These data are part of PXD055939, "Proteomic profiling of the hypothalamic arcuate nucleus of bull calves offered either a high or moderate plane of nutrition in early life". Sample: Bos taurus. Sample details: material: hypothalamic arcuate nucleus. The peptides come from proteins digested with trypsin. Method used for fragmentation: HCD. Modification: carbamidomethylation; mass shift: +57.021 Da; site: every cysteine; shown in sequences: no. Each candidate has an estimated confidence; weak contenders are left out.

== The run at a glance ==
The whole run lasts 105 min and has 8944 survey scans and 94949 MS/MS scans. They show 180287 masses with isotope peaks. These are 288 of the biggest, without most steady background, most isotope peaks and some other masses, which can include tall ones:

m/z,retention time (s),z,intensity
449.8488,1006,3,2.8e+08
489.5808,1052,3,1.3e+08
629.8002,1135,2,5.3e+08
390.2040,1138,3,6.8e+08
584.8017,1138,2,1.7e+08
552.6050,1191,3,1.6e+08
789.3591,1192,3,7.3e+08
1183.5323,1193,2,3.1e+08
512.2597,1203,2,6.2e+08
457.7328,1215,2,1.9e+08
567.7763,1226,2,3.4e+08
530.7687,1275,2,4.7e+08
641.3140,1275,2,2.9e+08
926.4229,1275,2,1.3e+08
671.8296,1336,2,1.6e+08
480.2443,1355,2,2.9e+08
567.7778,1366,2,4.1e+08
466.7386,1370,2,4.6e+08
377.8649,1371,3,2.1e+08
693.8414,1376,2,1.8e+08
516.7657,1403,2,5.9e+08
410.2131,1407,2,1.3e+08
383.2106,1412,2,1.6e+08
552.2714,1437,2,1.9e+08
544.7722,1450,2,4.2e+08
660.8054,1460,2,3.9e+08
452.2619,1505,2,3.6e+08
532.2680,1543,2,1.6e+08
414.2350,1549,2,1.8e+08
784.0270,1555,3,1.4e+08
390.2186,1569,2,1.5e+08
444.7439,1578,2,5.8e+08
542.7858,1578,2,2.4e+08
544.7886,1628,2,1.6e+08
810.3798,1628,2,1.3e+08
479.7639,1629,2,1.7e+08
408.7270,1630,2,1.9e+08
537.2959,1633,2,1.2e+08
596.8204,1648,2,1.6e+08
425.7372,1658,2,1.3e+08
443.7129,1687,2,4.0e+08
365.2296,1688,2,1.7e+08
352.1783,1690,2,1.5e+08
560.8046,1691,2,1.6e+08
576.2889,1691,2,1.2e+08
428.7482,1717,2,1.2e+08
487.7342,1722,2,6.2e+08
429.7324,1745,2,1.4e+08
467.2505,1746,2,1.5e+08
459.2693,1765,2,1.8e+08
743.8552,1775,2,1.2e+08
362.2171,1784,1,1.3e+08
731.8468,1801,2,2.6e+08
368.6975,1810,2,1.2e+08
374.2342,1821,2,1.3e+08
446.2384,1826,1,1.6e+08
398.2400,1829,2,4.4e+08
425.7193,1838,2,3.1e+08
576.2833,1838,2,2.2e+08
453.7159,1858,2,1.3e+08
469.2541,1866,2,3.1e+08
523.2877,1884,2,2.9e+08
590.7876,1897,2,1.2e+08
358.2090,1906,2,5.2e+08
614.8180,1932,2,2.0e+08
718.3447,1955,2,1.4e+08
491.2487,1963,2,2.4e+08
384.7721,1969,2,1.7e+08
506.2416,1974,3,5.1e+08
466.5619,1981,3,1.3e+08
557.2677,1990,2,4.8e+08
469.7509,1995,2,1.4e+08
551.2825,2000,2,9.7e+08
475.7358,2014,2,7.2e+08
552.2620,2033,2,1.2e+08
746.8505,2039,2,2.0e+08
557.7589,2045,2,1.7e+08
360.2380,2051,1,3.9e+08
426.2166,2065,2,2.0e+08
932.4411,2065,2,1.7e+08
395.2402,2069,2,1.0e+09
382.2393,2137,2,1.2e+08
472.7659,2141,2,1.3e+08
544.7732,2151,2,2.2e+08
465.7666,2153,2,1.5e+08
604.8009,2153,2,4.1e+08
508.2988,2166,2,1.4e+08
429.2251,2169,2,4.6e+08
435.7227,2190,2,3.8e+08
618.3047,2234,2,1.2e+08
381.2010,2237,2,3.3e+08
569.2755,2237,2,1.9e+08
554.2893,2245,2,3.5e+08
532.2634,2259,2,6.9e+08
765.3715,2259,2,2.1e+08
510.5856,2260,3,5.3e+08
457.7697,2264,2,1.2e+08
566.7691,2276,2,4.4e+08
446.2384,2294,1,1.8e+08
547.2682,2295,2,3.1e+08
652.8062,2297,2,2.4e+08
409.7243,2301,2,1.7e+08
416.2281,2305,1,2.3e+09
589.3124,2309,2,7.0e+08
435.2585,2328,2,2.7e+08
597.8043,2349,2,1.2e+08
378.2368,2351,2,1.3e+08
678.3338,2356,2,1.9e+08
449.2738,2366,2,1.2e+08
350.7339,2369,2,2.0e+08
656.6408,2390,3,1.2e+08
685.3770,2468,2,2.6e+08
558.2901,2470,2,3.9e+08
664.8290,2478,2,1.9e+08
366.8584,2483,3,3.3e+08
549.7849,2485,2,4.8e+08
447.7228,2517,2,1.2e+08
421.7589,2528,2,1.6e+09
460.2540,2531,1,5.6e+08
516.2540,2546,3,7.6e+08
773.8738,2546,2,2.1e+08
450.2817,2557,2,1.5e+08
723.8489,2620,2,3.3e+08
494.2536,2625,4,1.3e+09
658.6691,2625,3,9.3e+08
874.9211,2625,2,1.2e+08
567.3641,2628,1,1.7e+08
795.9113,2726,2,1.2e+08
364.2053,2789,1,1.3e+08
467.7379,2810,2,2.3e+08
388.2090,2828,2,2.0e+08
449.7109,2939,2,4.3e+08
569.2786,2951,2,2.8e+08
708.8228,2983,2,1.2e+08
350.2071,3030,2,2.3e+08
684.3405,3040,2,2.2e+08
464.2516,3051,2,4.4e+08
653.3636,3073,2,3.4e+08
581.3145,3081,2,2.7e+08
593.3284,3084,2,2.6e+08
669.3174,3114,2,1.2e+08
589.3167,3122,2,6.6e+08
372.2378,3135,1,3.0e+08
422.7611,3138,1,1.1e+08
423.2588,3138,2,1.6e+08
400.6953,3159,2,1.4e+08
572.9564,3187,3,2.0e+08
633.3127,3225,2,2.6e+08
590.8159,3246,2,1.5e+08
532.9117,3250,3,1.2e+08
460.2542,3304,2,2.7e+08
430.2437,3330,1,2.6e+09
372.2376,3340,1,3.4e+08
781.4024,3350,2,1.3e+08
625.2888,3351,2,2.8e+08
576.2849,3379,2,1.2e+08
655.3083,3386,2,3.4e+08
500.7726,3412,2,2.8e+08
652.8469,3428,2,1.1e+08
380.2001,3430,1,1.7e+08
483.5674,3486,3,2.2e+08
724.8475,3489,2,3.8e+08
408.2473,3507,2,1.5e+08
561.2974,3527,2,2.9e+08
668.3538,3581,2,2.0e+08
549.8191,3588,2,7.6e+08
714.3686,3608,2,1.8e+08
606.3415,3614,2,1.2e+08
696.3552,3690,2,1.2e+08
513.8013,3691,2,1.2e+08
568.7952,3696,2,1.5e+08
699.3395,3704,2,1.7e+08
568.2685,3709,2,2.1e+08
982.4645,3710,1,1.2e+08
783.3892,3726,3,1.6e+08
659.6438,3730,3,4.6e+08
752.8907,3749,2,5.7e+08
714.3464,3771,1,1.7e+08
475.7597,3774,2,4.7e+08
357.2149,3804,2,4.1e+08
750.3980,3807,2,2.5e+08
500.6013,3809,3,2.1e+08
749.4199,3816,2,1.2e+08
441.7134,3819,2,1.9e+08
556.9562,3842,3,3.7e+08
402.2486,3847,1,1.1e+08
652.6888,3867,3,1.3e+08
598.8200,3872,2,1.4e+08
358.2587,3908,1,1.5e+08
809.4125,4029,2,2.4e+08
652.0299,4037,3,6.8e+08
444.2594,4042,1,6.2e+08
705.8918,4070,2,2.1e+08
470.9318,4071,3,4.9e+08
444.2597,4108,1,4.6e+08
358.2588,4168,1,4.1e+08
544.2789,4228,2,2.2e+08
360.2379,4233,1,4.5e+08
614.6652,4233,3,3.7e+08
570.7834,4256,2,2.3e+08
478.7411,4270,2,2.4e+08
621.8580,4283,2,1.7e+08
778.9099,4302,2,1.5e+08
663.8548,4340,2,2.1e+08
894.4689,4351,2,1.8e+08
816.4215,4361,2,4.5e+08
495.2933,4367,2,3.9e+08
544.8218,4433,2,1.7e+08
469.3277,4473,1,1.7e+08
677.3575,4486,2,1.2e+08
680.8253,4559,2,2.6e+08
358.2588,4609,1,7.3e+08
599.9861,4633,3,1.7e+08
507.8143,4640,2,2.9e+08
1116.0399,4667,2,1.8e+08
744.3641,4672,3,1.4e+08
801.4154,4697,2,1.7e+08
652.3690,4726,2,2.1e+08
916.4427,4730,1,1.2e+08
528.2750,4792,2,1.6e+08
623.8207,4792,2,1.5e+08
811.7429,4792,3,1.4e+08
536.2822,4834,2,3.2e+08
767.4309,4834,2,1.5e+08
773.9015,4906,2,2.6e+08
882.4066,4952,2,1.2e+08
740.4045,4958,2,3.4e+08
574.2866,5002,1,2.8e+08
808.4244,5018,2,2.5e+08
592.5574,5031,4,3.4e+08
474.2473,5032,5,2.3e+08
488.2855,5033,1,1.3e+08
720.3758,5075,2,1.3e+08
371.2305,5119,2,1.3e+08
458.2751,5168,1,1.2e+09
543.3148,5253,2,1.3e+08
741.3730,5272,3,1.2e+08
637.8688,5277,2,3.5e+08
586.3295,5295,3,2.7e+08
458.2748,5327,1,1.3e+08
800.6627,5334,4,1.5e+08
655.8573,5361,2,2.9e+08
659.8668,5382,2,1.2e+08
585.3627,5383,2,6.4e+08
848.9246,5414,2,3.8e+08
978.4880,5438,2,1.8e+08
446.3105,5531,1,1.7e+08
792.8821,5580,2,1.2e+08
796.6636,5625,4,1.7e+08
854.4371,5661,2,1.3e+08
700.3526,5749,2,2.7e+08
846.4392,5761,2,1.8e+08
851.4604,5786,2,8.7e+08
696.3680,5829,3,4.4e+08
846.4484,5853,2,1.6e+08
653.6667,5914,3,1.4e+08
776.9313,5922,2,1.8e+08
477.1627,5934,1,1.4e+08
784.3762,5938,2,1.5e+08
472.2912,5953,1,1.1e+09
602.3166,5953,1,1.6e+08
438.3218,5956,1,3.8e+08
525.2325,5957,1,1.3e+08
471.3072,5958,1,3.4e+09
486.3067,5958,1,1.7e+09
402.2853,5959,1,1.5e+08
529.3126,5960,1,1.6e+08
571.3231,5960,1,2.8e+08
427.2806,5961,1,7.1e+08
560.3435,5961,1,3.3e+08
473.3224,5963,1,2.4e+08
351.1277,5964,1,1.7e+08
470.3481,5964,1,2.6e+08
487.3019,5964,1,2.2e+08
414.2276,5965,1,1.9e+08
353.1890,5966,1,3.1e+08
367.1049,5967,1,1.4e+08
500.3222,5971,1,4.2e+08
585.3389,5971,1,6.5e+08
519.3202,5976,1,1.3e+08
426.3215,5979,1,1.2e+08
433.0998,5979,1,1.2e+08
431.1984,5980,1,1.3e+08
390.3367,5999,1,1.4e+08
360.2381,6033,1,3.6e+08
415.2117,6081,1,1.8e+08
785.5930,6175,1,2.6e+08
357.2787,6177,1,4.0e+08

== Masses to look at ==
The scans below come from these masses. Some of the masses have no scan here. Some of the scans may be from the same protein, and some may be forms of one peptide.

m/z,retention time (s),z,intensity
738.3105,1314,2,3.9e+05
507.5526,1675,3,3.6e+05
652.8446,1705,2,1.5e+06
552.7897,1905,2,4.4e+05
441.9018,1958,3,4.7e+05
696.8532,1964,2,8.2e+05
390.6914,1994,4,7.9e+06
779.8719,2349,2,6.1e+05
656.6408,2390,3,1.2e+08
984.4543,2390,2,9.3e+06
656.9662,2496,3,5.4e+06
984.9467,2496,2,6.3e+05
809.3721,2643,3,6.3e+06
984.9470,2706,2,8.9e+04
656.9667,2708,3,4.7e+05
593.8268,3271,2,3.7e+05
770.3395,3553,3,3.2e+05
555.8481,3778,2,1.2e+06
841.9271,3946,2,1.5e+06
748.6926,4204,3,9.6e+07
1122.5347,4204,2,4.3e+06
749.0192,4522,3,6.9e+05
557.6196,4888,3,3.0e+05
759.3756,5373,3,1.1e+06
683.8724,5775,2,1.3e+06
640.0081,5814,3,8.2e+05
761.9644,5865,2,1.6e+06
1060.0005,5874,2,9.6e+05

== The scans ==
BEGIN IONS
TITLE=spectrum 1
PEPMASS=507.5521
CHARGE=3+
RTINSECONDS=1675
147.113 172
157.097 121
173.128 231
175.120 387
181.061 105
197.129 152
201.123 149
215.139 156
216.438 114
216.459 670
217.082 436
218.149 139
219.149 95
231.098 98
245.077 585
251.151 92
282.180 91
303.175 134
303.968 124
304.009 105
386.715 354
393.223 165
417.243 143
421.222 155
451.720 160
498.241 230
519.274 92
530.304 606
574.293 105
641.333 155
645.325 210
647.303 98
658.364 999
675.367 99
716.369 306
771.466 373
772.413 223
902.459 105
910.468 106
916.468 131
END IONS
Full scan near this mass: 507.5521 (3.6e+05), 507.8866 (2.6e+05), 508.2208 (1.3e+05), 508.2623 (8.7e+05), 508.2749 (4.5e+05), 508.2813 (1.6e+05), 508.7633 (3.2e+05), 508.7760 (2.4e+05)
Hits: {"VFNHNDM[Oxidation]DDLER": "90%"}
Matched peaks: 175.12 [y1], 219.15 [a2], 417.24 [y3], 498.24 [b4], 647.30 [y5]

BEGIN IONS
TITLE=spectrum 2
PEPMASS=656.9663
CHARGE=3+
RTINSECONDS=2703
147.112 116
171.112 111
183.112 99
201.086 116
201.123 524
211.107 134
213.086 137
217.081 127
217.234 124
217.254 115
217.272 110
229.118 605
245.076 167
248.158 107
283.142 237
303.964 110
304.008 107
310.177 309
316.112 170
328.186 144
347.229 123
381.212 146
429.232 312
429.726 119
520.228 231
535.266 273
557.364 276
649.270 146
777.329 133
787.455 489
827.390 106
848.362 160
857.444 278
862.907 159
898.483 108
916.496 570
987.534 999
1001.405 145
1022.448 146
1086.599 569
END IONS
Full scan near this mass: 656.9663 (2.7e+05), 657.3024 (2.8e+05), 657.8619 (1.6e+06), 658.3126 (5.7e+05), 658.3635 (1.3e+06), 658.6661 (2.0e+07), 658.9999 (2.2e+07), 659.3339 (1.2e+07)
Hits: {"N[Deamidated]EAIQAAHDAVAQEGQCR": "90%"}
Matched peaks: 217.08 [a2], 245.08 [b2], 316.11 [b3], 520.23 [y4], 649.27 [y5], 777.33 [y6], 827.39 [y15++], 848.36 [y7], 862.91 [y16++], 1022.45 [b10]

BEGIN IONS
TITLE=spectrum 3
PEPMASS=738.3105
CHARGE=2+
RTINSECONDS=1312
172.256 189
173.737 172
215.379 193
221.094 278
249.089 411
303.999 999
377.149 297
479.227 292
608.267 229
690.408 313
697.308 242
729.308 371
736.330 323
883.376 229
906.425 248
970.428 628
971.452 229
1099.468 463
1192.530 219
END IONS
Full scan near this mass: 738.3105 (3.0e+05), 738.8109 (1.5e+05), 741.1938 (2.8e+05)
Hits: {"M[Oxidation]TQESFQENAM[Oxidation]K": "99%"}
Matched peaks: 221.09 [a2], 249.09 [b2], 377.15 [b3], 479.23 [y4], 608.27 [y5], 729.31 [parent-H2O++], 736.33 [y6], 906.43 [y8-CH4SO], 970.43 [y8], 1099.47 [y9]

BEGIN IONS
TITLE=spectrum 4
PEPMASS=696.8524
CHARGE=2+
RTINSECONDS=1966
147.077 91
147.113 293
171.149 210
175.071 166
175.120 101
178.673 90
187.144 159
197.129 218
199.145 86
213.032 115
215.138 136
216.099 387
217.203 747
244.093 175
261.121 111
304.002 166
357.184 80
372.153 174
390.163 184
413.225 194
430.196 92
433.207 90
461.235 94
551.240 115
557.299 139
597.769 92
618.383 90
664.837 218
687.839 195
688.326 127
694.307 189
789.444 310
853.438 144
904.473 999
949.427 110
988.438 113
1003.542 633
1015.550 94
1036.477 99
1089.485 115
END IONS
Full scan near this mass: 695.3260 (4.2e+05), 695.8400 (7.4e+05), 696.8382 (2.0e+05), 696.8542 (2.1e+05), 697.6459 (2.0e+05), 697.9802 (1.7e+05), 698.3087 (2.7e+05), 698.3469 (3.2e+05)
Hits: {"SSSQVDGNSGTLIK": "90%"}
Matched peaks: 147.08 [a2], 147.11 [y1], 175.07 [b2], 187.14 [internal TL-CO], 197.13 [internal TL-H2O], 215.14 [internal TL], 216.10 [internal SQ], 244.09 [b3-H2O], 372.15 [b4-H2O], 390.16 [b4], 430.20 [internal SQVD], 557.30 [y11-H2O++], 618.38 [y6], 789.44 [y8], 904.47 [y9], 1003.54 [y10]

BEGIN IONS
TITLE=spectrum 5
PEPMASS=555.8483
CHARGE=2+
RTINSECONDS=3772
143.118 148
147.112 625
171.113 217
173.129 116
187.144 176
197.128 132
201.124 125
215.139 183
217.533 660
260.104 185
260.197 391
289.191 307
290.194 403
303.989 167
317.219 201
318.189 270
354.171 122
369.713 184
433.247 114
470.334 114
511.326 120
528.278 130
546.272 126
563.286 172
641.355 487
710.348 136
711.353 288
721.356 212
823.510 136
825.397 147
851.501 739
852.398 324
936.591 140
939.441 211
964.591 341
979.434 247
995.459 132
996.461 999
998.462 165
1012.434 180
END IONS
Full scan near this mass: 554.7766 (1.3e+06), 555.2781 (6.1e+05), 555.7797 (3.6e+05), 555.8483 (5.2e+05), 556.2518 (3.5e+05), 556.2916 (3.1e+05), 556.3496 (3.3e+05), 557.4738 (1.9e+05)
Hits: {"RLEEIPLIK": "75%"}
Matched peaks: 147.11 [y1], 260.20 [y2], 369.71 [b6++], 470.33 [y4], 528.28 [b4], 641.36 [b5], 823.51 [a7], 851.50 [b7], 936.59 [y8-H2O], 964.59 [b8]

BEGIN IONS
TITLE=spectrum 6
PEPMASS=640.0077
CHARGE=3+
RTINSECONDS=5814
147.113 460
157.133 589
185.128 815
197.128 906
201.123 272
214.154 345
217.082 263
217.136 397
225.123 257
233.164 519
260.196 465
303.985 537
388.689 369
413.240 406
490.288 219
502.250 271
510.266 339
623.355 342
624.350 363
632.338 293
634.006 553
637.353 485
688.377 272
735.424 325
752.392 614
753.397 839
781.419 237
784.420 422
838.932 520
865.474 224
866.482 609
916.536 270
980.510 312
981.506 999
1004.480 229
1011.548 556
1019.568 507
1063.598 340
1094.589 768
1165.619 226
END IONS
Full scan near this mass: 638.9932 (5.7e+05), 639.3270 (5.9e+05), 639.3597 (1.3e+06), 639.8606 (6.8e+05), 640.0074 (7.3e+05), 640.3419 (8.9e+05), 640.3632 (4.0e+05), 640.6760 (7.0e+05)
Hits: {"QIDSVNHINLFFTELK": "99%"}
Matched peaks: 147.11 [y1], 214.15 [a2], 225.12 [b2-NH3], 260.20 [y2], 388.69 [b7-H2O++], 490.29 [y4], 502.25 [b9-H2O++], 634.01 [parent-H2O+++], 637.35 [y5], 688.38 [y11++], 781.42 [y13++], 784.42 [y6], 838.93 [y14++], 1004.48 [b9-NH3], 1011.55 [y8]
Probably co-isolated: LALDIEIATYR (2+, m/z 639.36): 185.13 [b2], 413.24 [b4], 510.27 [y4], 752.39 [y6], 865.47 [y7]

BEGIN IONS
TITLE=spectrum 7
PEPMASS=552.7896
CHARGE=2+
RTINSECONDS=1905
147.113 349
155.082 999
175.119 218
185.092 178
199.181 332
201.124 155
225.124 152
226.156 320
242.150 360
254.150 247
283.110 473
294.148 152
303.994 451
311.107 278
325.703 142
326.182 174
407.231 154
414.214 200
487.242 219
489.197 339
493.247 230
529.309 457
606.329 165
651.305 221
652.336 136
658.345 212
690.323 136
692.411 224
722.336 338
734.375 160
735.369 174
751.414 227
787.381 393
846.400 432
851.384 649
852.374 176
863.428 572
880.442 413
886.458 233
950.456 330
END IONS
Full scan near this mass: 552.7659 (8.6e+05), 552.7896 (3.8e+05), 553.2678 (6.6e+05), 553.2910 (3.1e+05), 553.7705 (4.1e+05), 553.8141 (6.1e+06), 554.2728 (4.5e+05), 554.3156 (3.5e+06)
Hits: {"LQQELSCVK": "99%"}
Matched peaks: 147.11 [y1], 225.12 [b2-NH3], 242.15 [b2], 487.24 [y8-H2O++], 493.25 [y4], 606.33 [y5], 735.37 [y6], 846.40 [y7-NH3], 863.43 [y7]
Probably co-isolated: GPVEADELM[Oxidation]K (2+, m/z 552.76): 155.08 [b2], 254.15 [b3], 294.15 [y2], 407.23 [y3], 651.31 [y5], 722.34 [y6], 851.38 [y7]

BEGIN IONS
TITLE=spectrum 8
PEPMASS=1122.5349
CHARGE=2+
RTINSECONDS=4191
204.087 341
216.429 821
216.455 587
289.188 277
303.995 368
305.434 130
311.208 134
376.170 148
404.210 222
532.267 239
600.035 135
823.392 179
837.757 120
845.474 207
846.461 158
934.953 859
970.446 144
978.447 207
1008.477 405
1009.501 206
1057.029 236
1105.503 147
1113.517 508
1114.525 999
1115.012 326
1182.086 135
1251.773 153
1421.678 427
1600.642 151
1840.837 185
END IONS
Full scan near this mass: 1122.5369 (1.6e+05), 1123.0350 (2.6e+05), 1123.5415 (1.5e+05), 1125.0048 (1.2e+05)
Hits: {"MPFPVNHGTSSEDSLLQDAAK": "90%"}
Matched peaks: 289.19 [y3], 376.17 [b3], 404.21 [y4], 532.27 [y5], 823.39 [b7], 845.47 [y8], 934.95 [y18++], 978.45 [b18++], 1008.48 [y19++], 1057.03 [y20++], 1113.52 [parent-H2O++], 1421.68 [y14], 1840.84 [b17]

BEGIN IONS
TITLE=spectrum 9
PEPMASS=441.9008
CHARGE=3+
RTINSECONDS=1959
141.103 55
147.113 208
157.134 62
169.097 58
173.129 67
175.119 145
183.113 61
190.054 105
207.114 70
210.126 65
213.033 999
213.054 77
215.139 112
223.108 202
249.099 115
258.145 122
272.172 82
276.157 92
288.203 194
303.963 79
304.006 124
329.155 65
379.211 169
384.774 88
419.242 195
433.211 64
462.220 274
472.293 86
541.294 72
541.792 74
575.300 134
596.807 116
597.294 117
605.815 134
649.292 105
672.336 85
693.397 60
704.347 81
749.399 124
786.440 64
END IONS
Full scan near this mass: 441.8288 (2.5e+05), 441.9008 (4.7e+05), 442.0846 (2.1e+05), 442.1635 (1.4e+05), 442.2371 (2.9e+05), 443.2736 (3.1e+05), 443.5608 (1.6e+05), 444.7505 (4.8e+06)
Hits: {"LQHIQELGEEK": "99%"}
Matched peaks: 147.11 [y1], 258.15 [y2-H2O], 276.16 [y2], 379.21 [b3], 462.22 [y4], 575.30 [y5], 596.81 [y10-H2O++], 597.29 [y10-NH3++], 605.82 [y10++], 704.35 [y6], 749.40 [b6]

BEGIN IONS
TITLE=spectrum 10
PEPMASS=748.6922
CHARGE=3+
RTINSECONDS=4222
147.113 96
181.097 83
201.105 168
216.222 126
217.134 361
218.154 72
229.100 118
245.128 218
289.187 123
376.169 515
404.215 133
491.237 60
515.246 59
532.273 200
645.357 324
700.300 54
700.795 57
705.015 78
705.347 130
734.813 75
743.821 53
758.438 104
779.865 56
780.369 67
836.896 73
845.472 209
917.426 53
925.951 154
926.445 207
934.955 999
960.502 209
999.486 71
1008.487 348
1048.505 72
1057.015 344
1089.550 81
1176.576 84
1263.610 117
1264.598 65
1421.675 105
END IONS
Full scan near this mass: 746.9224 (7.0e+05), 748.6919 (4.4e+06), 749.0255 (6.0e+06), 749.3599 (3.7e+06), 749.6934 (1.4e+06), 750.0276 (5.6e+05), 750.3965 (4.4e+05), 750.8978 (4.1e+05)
The same neutral mass as scan 8, at another charge. Recurring here: scan 8's y3, y4, y5, y8, y14, y18++, y19++ and y20++.
Hits: {"MPFPVNHGTSSEDSLLQDAAK": "99%"}
Matched peaks: 147.11 [y1], 201.11 [a2], 217.13 [internal PF-CO], 218.15 [y2], 229.10 [b2], 245.13 [internal PF], 289.19 [y3], 376.17 [b3], 404.22 [y4], 491.24 [b9++], 515.25 [y5-NH3], 532.27 [y5], 645.36 [y6], 700.30 [b13++], 700.80 [b13++ M+1], 705.02 [y20+++], 705.35 [y20+++ M+1], 734.81 [b14-H2O++], 743.82 [b14++], 758.44 [y7], 779.87 [y15++], 780.37 [y15++ M+1], 836.90 [y16++], 845.47 [y8], 925.95 [y18-H2O++], 926.45 [y18-NH3++], 934.96 [y18++], 960.50 [y9], 999.49 [y19-H2O++], 1008.49 [y19++], 1048.51 [y20-NH3++], 1057.02 [y20++], 1089.55 [y10], 1176.58 [y11], 1263.61 [y12], 1421.68 [y14]

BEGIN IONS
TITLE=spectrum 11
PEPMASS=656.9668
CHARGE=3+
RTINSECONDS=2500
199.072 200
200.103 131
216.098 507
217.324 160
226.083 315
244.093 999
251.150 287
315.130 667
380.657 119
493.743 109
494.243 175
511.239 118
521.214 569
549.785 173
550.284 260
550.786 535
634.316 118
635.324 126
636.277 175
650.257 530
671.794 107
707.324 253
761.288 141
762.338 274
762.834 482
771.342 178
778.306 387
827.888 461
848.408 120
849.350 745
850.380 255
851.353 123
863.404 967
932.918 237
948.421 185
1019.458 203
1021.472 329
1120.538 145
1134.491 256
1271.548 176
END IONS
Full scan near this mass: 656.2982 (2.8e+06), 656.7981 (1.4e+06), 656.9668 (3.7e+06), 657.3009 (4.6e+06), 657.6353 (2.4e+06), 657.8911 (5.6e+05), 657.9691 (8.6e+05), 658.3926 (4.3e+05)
Hits: {"NEAIQAAHDAVAQEGQ[Deamidated]CR": "90%"}
Matched peaks: 200.10 [internal QA], 216.10 [a2], 226.08 [b2-H2O], 244.09 [b2], 315.13 [b3], 380.66 [y6-H2O++], 511.24 [b10++], 521.21 [y4], 636.28 [y11++], 650.26 [y5], 671.79 [y12++], 761.29 [y6-NH3], 762.34 [y14-H2O++], 762.83 [y14-NH3++], 771.34 [y14++], 827.89 [y15++], 849.35 [y7], 863.40 [y16++], 948.42 [y8], 1019.46 [y9], 1021.47 [b10], 1120.54 [b11], 1134.49 [y10], 1271.55 [y11]

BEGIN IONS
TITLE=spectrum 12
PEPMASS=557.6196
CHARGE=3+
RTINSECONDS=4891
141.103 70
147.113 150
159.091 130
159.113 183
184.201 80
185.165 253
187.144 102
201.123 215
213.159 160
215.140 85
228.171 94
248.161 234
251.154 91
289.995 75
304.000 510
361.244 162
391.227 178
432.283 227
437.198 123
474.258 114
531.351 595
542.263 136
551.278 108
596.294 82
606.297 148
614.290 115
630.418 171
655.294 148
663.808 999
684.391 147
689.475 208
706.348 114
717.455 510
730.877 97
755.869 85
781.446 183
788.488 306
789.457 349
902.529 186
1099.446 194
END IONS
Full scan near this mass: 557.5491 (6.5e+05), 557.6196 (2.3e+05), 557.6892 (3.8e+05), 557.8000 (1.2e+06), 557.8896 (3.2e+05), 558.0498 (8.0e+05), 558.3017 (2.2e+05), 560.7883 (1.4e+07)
Hits: {"HLDTFFEPPLPTEK": "90%"}
Matched peaks: 147.11 [y1], 251.15 [b2], 391.23 [y7++], 474.26 [y4], 596.29 [b5-H2O], 614.29 [b5], 684.39 [y6], 781.45 [y7]

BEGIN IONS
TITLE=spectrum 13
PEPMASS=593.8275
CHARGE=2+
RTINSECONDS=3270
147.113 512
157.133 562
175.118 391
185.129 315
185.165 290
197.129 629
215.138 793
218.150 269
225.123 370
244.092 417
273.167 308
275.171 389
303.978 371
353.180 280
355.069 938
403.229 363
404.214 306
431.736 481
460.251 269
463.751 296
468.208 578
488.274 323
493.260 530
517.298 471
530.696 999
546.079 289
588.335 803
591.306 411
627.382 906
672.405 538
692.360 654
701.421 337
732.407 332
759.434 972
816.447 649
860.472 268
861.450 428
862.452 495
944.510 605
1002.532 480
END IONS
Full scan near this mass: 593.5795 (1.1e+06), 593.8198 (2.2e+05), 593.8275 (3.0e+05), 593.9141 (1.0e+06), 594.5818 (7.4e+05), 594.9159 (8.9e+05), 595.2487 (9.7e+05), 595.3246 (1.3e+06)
Hits: {"LADQSGLDVIR": "90%"}
Matched peaks: 157.13 [a2], 175.12 [y1], 185.13 [b2], 493.26 [y9-NH3++], 672.41 [y6], 759.43 [y7], 1002.53 [y9]

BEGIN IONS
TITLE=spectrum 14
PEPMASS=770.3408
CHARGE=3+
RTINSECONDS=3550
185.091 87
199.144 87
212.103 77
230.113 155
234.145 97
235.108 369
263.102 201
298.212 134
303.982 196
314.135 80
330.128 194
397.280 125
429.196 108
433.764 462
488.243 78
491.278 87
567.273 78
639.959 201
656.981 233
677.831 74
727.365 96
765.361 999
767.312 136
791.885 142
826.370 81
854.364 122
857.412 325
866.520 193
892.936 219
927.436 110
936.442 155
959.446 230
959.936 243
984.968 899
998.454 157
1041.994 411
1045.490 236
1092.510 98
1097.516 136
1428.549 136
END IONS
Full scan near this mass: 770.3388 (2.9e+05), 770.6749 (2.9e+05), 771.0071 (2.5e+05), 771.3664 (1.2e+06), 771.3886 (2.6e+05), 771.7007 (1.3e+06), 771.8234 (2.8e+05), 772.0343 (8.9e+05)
Hits: {"DFEPIM[Oxidation]EQQIHQDDFGESK": "90%"}
Matched peaks: 234.15 [y2], 235.11 [a2], 263.10 [b2], 567.27 [y5], 639.96 [y16+++], 854.36 [y14++], 927.44 [y16-CH4SO++], 959.45 [y16++]

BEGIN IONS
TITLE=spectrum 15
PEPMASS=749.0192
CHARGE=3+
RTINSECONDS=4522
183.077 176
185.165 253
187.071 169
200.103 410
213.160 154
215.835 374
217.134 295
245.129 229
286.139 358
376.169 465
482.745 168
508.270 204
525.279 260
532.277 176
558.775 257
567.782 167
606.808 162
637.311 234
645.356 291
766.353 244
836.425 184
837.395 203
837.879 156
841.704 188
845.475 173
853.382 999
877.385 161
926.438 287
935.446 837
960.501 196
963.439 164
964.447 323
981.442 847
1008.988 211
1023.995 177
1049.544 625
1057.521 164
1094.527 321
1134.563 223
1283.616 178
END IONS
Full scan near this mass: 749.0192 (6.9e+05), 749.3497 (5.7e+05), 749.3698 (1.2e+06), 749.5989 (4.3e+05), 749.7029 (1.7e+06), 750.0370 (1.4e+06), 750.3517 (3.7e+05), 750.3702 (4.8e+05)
Relative to scan 8, this peptide measures about 0.98 Da heavier. Shared peaks include that scan's b3, y5 and y8. Shifted by that mass, divided by the ion's charge: scan 8's y18++ to 935.45, y19++ to 1008.99, y20++ to 1057.52.
Hits: {"MPFPVN[Deamidated]HGTSSEDSLLQDAAK": "80%"}
Matched peaks: 376.17 [b3], 532.28 [y5], 645.36 [y6], 837.40 [y16++], 845.48 [y8], 926.44 [y18-H2O++], 935.45 [y18++], 960.50 [y9], 964.45 [b9-H2O], 1008.99 [y19++], 1057.52 [y20++]

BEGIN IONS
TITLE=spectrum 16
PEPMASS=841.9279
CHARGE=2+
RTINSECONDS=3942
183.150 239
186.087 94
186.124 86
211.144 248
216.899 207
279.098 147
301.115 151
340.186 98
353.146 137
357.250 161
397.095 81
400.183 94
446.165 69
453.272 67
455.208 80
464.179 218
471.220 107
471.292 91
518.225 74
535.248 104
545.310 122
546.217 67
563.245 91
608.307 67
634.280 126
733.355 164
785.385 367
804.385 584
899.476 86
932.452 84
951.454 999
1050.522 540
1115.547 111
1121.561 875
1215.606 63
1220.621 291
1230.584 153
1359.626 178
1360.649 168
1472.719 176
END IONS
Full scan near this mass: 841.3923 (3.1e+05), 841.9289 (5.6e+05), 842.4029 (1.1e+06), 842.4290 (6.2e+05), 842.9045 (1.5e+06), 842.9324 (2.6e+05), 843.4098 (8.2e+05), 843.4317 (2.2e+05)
Hits: {"IPIEDSEAEEVNPLK": "99%"}
Matched peaks: 183.15 [a2], 211.14 [b2], 340.19 [internal PIE], 357.25 [y3], 453.27 [b4], 471.29 [y4], 785.39 [y14++], 899.48 [y8], 1115.55 [y10], 1230.58 [y11], 1359.63 [y12], 1472.72 [y13]
Probably co-isolated: YDGQVAVFGSDLQER (2+, m/z 842.40): 279.10 [b2], 464.18 [b4], 563.25 [b5], 634.28 [b6], 733.36 [b7], 804.39 [y7], 951.45 [y8], 1050.52 [y9], 1121.56 [y10], 1220.62 [y11]

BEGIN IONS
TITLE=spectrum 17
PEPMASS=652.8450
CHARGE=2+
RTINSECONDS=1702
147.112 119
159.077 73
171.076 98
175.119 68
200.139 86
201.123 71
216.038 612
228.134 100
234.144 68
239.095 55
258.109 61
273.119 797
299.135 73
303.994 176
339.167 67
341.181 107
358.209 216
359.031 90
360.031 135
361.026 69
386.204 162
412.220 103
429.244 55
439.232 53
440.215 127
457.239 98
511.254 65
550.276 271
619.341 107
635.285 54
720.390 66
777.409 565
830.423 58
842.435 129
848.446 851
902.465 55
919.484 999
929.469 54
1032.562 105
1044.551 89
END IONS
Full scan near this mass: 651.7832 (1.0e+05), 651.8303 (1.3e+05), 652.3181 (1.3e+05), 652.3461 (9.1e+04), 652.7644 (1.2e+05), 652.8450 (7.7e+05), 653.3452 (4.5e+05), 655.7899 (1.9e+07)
Hits: {"TGNIAAGTSTNGIK": "99%"}
Matched peaks: 147.11 [y1], 159.08 [b2], 200.14 [internal NI-CO], 228.13 [internal NI], 273.12 [b3], 358.21 [a4], 386.20 [b4], 429.24 [a5], 439.23 [b5-H2O], 440.22 [b5-NH3], 457.24 [b5], 511.25 [b6-NH3], 619.34 [y6], 720.39 [y7], 777.41 [y8], 848.45 [y9], 902.47 [y10-NH3], 919.48 [y10], 1032.56 [y11]

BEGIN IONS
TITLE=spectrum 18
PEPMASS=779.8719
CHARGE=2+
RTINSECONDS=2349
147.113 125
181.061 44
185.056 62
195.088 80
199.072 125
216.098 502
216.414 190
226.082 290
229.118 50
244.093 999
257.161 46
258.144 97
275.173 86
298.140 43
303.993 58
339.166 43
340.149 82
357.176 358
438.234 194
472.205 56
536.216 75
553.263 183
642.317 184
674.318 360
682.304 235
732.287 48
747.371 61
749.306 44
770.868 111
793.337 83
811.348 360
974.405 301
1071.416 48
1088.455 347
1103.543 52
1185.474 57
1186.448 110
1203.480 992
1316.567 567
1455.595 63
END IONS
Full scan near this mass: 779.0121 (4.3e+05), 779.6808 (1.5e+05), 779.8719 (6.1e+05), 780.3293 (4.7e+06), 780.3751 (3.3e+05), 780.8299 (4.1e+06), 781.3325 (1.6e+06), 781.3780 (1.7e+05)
Hits: {"HGTSSEDSLLQDAAK": "25%", "NEVEKCTKYMQK isolated at M+1": "20%"}
More than one sequence is compatible with the scan.
Matched peaks for the leading candidate: 147.11 [y1], 195.09 [b2], 674.32 [y13-NH3++], 770.87 [parent-H2O++]

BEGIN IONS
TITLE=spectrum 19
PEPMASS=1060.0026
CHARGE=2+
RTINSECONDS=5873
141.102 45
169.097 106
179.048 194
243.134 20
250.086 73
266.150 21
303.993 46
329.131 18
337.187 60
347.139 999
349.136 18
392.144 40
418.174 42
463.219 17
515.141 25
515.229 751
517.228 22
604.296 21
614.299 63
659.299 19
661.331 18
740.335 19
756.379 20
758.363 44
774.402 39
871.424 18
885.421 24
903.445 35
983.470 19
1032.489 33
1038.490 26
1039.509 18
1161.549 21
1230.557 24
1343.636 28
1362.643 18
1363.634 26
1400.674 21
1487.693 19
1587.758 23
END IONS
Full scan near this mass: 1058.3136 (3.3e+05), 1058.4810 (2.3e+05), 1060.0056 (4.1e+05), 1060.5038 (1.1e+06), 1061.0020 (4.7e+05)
Hits: {"FEDVLGLEEESLGSVPAPAC": "99%"}
Matched peaks: 141.10 [internal PA-CO], 169.10 [internal PA], 179.05 [y1], 243.13 [internal LE], 250.09 [y2], 266.15 [internal PAP], 329.13 [y3-H2O], 337.19 [internal PAPA], 347.14 [y3], 392.14 [b3], 418.17 [y4], 515.23 [y5], 604.30 [b5], 614.30 [y6], 740.34 [y8-H2O], 758.36 [y8], 774.40 [b7], 871.42 [y9], 885.42 [b8-H2O], 903.45 [b8], 1032.49 [b9], 1161.55 [b10], 1230.56 [b11-H2O], 1343.64 [b12-H2O], 1400.67 [b13-H2O], 1487.69 [b14-H2O]

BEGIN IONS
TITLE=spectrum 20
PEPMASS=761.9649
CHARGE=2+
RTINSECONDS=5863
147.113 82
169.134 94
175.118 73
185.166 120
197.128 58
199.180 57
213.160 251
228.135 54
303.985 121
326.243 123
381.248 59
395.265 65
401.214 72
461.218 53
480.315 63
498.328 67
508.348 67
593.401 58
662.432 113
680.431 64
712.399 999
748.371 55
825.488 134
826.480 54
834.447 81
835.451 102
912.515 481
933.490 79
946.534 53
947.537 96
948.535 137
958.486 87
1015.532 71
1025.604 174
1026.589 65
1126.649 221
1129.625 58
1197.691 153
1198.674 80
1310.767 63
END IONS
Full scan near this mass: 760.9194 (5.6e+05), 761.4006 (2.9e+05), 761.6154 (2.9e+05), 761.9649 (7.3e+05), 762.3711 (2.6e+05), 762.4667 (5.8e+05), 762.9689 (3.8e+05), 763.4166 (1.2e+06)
Hits: {"VLLATLSIPITPER": "99%"}
Matched peaks: 175.12 [y1], 185.17 [a2], 213.16 [b2], 326.24 [b3], 401.21 [y3], 480.32 [b5-H2O], 498.33 [b5], 593.40 [b6-H2O], 680.43 [b7-H2O], 712.40 [y6], 825.49 [y7], 912.52 [y8], 1025.60 [y9], 1126.65 [y10], 1197.69 [y11], 1310.77 [y12]

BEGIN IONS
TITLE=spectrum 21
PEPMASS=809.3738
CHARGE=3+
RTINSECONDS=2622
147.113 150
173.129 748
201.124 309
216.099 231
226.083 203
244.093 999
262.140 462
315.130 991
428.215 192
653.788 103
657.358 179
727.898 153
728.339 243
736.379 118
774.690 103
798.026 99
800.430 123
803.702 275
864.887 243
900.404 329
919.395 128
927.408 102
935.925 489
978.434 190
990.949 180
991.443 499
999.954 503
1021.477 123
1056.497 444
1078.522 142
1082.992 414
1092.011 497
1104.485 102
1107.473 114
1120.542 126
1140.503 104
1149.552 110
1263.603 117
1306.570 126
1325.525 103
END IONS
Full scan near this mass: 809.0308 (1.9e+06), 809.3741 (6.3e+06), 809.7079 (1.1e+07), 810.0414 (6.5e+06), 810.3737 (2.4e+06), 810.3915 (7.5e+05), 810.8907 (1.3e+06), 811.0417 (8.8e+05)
Against scan 11, this peptide measures about 457.22 Da heavier. The peaks in common include that scan's b2, b3, b10 and b11. Moved by the same mass, divided by the ion's charge: that scan's y4 to 978.43 (y8 here), y5 to 1107.47 (y9 here), y7 to 1306.57 (y11 here), y11++ to 864.89 (y15++ here), y12++ to 900.40 (y16++ here).
Hits: {"NEAIQAAHDAVAQEGQ[Deamidated]CRVDDK": "90%"}
Matched peaks: 147.11 [y1], 216.10 [a2], 226.08 [b2-H2O], 244.09 [b2], 262.14 [y2], 315.13 [b3], 428.22 [b4], 653.79 [y11++], 803.70 [parent-NH3+++], 864.89 [y15++], 900.40 [y16++], 927.41 [y17-NH3++], 935.93 [y17++], 978.43 [y8], 990.95 [y18-H2O++], 991.44 [y18-NH3++], 999.95 [y18++], 1021.48 [b10], 1056.50 [y19++], 1082.99 [b20++], 1092.01 [y20++], 1107.47 [y9], 1120.54 [b11], 1140.50 [b21++], 1306.57 [y11]

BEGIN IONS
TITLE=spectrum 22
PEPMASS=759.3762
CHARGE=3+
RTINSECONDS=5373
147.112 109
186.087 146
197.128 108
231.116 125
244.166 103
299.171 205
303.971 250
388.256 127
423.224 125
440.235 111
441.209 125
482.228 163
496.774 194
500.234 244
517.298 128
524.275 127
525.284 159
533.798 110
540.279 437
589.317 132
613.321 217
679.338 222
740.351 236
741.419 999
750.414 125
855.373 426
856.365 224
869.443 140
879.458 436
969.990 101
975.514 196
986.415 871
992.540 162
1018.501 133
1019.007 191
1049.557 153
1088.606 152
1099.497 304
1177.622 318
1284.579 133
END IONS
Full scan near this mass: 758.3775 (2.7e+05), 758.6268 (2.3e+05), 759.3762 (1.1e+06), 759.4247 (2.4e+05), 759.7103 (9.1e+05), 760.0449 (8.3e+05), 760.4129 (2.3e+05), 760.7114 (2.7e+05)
Hits: {"TTTHVPLELGQIMDSETFEK": "99%"}
Matched peaks: 147.11 [y1], 186.09 [internal GQ], 197.13 [internal VP], 299.17 [internal LGQ], 423.22 [y3], 440.24 [b8++], 441.21 [b4], 496.77 [b9++], 524.28 [y4], 525.28 [b10++], 540.28 [b5], 589.32 [b11++], 740.35 [y6], 750.41 [b7], 855.37 [y7], 879.46 [b8], 986.42 [y8], 992.54 [b9], 1049.56 [b10], 1099.50 [y9], 1177.62 [b11], 1284.58 [y11]

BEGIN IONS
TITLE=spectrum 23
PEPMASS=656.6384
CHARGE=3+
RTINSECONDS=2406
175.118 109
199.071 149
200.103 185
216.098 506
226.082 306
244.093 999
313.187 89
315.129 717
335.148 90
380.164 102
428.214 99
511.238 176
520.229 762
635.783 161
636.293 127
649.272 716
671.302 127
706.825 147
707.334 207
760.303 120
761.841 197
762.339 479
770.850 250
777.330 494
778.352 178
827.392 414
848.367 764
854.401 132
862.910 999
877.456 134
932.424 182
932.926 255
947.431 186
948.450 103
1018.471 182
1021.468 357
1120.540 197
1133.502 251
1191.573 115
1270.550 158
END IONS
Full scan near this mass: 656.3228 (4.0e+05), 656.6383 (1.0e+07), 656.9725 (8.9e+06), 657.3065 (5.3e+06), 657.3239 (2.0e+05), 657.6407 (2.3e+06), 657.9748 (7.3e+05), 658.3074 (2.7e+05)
Against scan 2, this peptide measures about 0.98 Da lighter. Shared peaks include that scan's y4, y5, y6, y7, y15++ and y16++. Shifted by that mass: scan 2's b2 to 244.09, b3 to 315.13, b10 to 1021.47.
Hits: {"NEAIQAAHDAVAQEGQCR": "99%"}
Matched peaks: 175.12 [y1], 200.10 [internal QA], 216.10 [a2], 226.08 [b2-H2O], 244.09 [b2], 313.19 [internal AIQ], 315.13 [b3], 335.15 [y2], 380.16 [y6-H2O++], 428.21 [b4], 511.24 [b10++], 520.23 [y4], 635.78 [y11++], 649.27 [y5], 671.30 [y12++], 706.83 [y13++], 760.30 [y6-NH3], 761.84 [y14-H2O++], 762.34 [y14-NH3++], 770.85 [y14++], 777.33 [y6], 827.39 [y15++], 848.37 [y7], 854.40 [y16-NH3++], 862.91 [y16++], 932.42 [b9-H2O], 947.43 [y8], 1018.47 [y9], 1021.47 [b10], 1120.54 [b11], 1133.50 [y10], 1191.57 [b12], 1270.55 [y11]

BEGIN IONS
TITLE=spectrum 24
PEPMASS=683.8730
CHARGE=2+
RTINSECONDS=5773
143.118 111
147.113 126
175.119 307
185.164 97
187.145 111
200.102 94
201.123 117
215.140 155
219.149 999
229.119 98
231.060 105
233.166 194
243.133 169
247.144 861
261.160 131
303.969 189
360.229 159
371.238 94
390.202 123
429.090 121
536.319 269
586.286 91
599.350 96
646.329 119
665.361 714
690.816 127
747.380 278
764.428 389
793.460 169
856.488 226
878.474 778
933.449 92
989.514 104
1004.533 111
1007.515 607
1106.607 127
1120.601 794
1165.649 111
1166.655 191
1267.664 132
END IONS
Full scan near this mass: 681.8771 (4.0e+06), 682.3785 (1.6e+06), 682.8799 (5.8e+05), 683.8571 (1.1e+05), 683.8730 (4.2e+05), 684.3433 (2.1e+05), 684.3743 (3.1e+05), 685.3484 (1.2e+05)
Hits: {"VFLENVETFIR": "99%"}
Matched peaks: 175.12 [y1], 201.12 [internal VE-CO], 215.14 [internal LE-CO], 219.15 [a2], 229.12 [internal VE], 233.17 [internal FL-CO], 243.13 [internal LE], 247.14 [b2], 261.16 [internal FL], 360.23 [b3], 390.20 [internal FLE], 536.32 [y4], 586.29 [b5-NH3], 665.36 [y5], 764.43 [y6], 878.47 [y7], 989.51 [y8-H2O], 1007.52 [y8], 1120.60 [y9], 1267.66 [y10]

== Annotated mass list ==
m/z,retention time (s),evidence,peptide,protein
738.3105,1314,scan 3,M[Oxidation]TQESFQENAM[Oxidation]K,SUN2
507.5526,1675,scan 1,VFNHNDM[Oxidation]DDLER,SPTLC1
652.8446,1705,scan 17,TGNIAAGTSTNGIK,AGA
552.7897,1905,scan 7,LQQELSCVK,GOLGA4
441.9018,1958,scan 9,LQHIQELGEEK,GOLGA4
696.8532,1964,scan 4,SSSQVDGNSGTLIK,FAM120C
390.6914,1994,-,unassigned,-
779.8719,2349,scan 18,HGTSSEDSLLQDAAK (only a guess),"UCHL1, if the peptide is right"
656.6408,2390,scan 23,NEAIQAAHDAVAQEGQCR,UCHL1
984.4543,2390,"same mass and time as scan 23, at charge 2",NEAIQAAHDAVAQEGQCR,UCHL1
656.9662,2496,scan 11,NEAIQAAHDAVAQEGQ[Deamidated]CR,UCHL1
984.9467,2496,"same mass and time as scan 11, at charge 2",NEAIQAAHDAVAQEGQ[Deamidated]CR,UCHL1
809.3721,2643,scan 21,NEAIQAAHDAVAQEGQ[Deamidated]CRVDDK,UCHL1
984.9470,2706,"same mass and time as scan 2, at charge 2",N[Deamidated]EAIQAAHDAVAQEGQCR,UCHL1
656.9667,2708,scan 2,N[Deamidated]EAIQAAHDAVAQEGQCR,UCHL1
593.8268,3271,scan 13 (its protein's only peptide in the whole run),LADQSGLDVIR,MRPL43 (rests on one peptide)
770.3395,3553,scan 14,DFEPIM[Oxidation]EQQIHQDDFGESK,ELP1
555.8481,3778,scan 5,RLEEIPLIK (uncertain),"EIF3A, if the peptide is right"
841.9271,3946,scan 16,IPIEDSEAEEVNPLK,ELP1
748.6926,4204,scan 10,MPFPVNHGTSSEDSLLQDAAK,UCHL1
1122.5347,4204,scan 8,MPFPVNHGTSSEDSLLQDAAK,UCHL1
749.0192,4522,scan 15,MPFPVN[Deamidated]HGTSSEDSLLQDAAK (uncertain),"UCHL1, if the peptide is right"
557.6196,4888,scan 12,HLDTFFEPPLPTEK,PAOX
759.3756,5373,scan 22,TTTHVPLELGQIMDSETFEK,ZMPSTE24
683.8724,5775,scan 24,VFLENVETFIR,ELP1
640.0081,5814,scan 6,QIDSVNHINLFFTELK,ELP1
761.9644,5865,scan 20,VLLATLSIPITPER,EIF3A
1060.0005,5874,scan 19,FEDVLGLEEESLGSVPAPAC,UCHL1

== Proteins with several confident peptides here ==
- Scans 2, 8, 10, 11, 19, 21 and 23: 4 peptides of Ubiquitin carboxyl-terminal hydrolase isozyme L1 (UCHL1, P23356). These scans cover residues 28-47, 165-186 and 208-228 of its 252 residues. Scans 15 and 18 may belong here too.
- Scans 6, 14, 16 and 24: 4 peptides of Elongator complex protein 1 (ELP1, E1BBQ3). These scans cover residues 139-157, 488-502 and 762-788 of its 1344 residues.
- Scans 7 and 9: 2 peptides of Golgin A4 (GOLGA4, A0A3Q1N365). These scans cover residues 504-512 and 1614-1624 of its 2359 residues.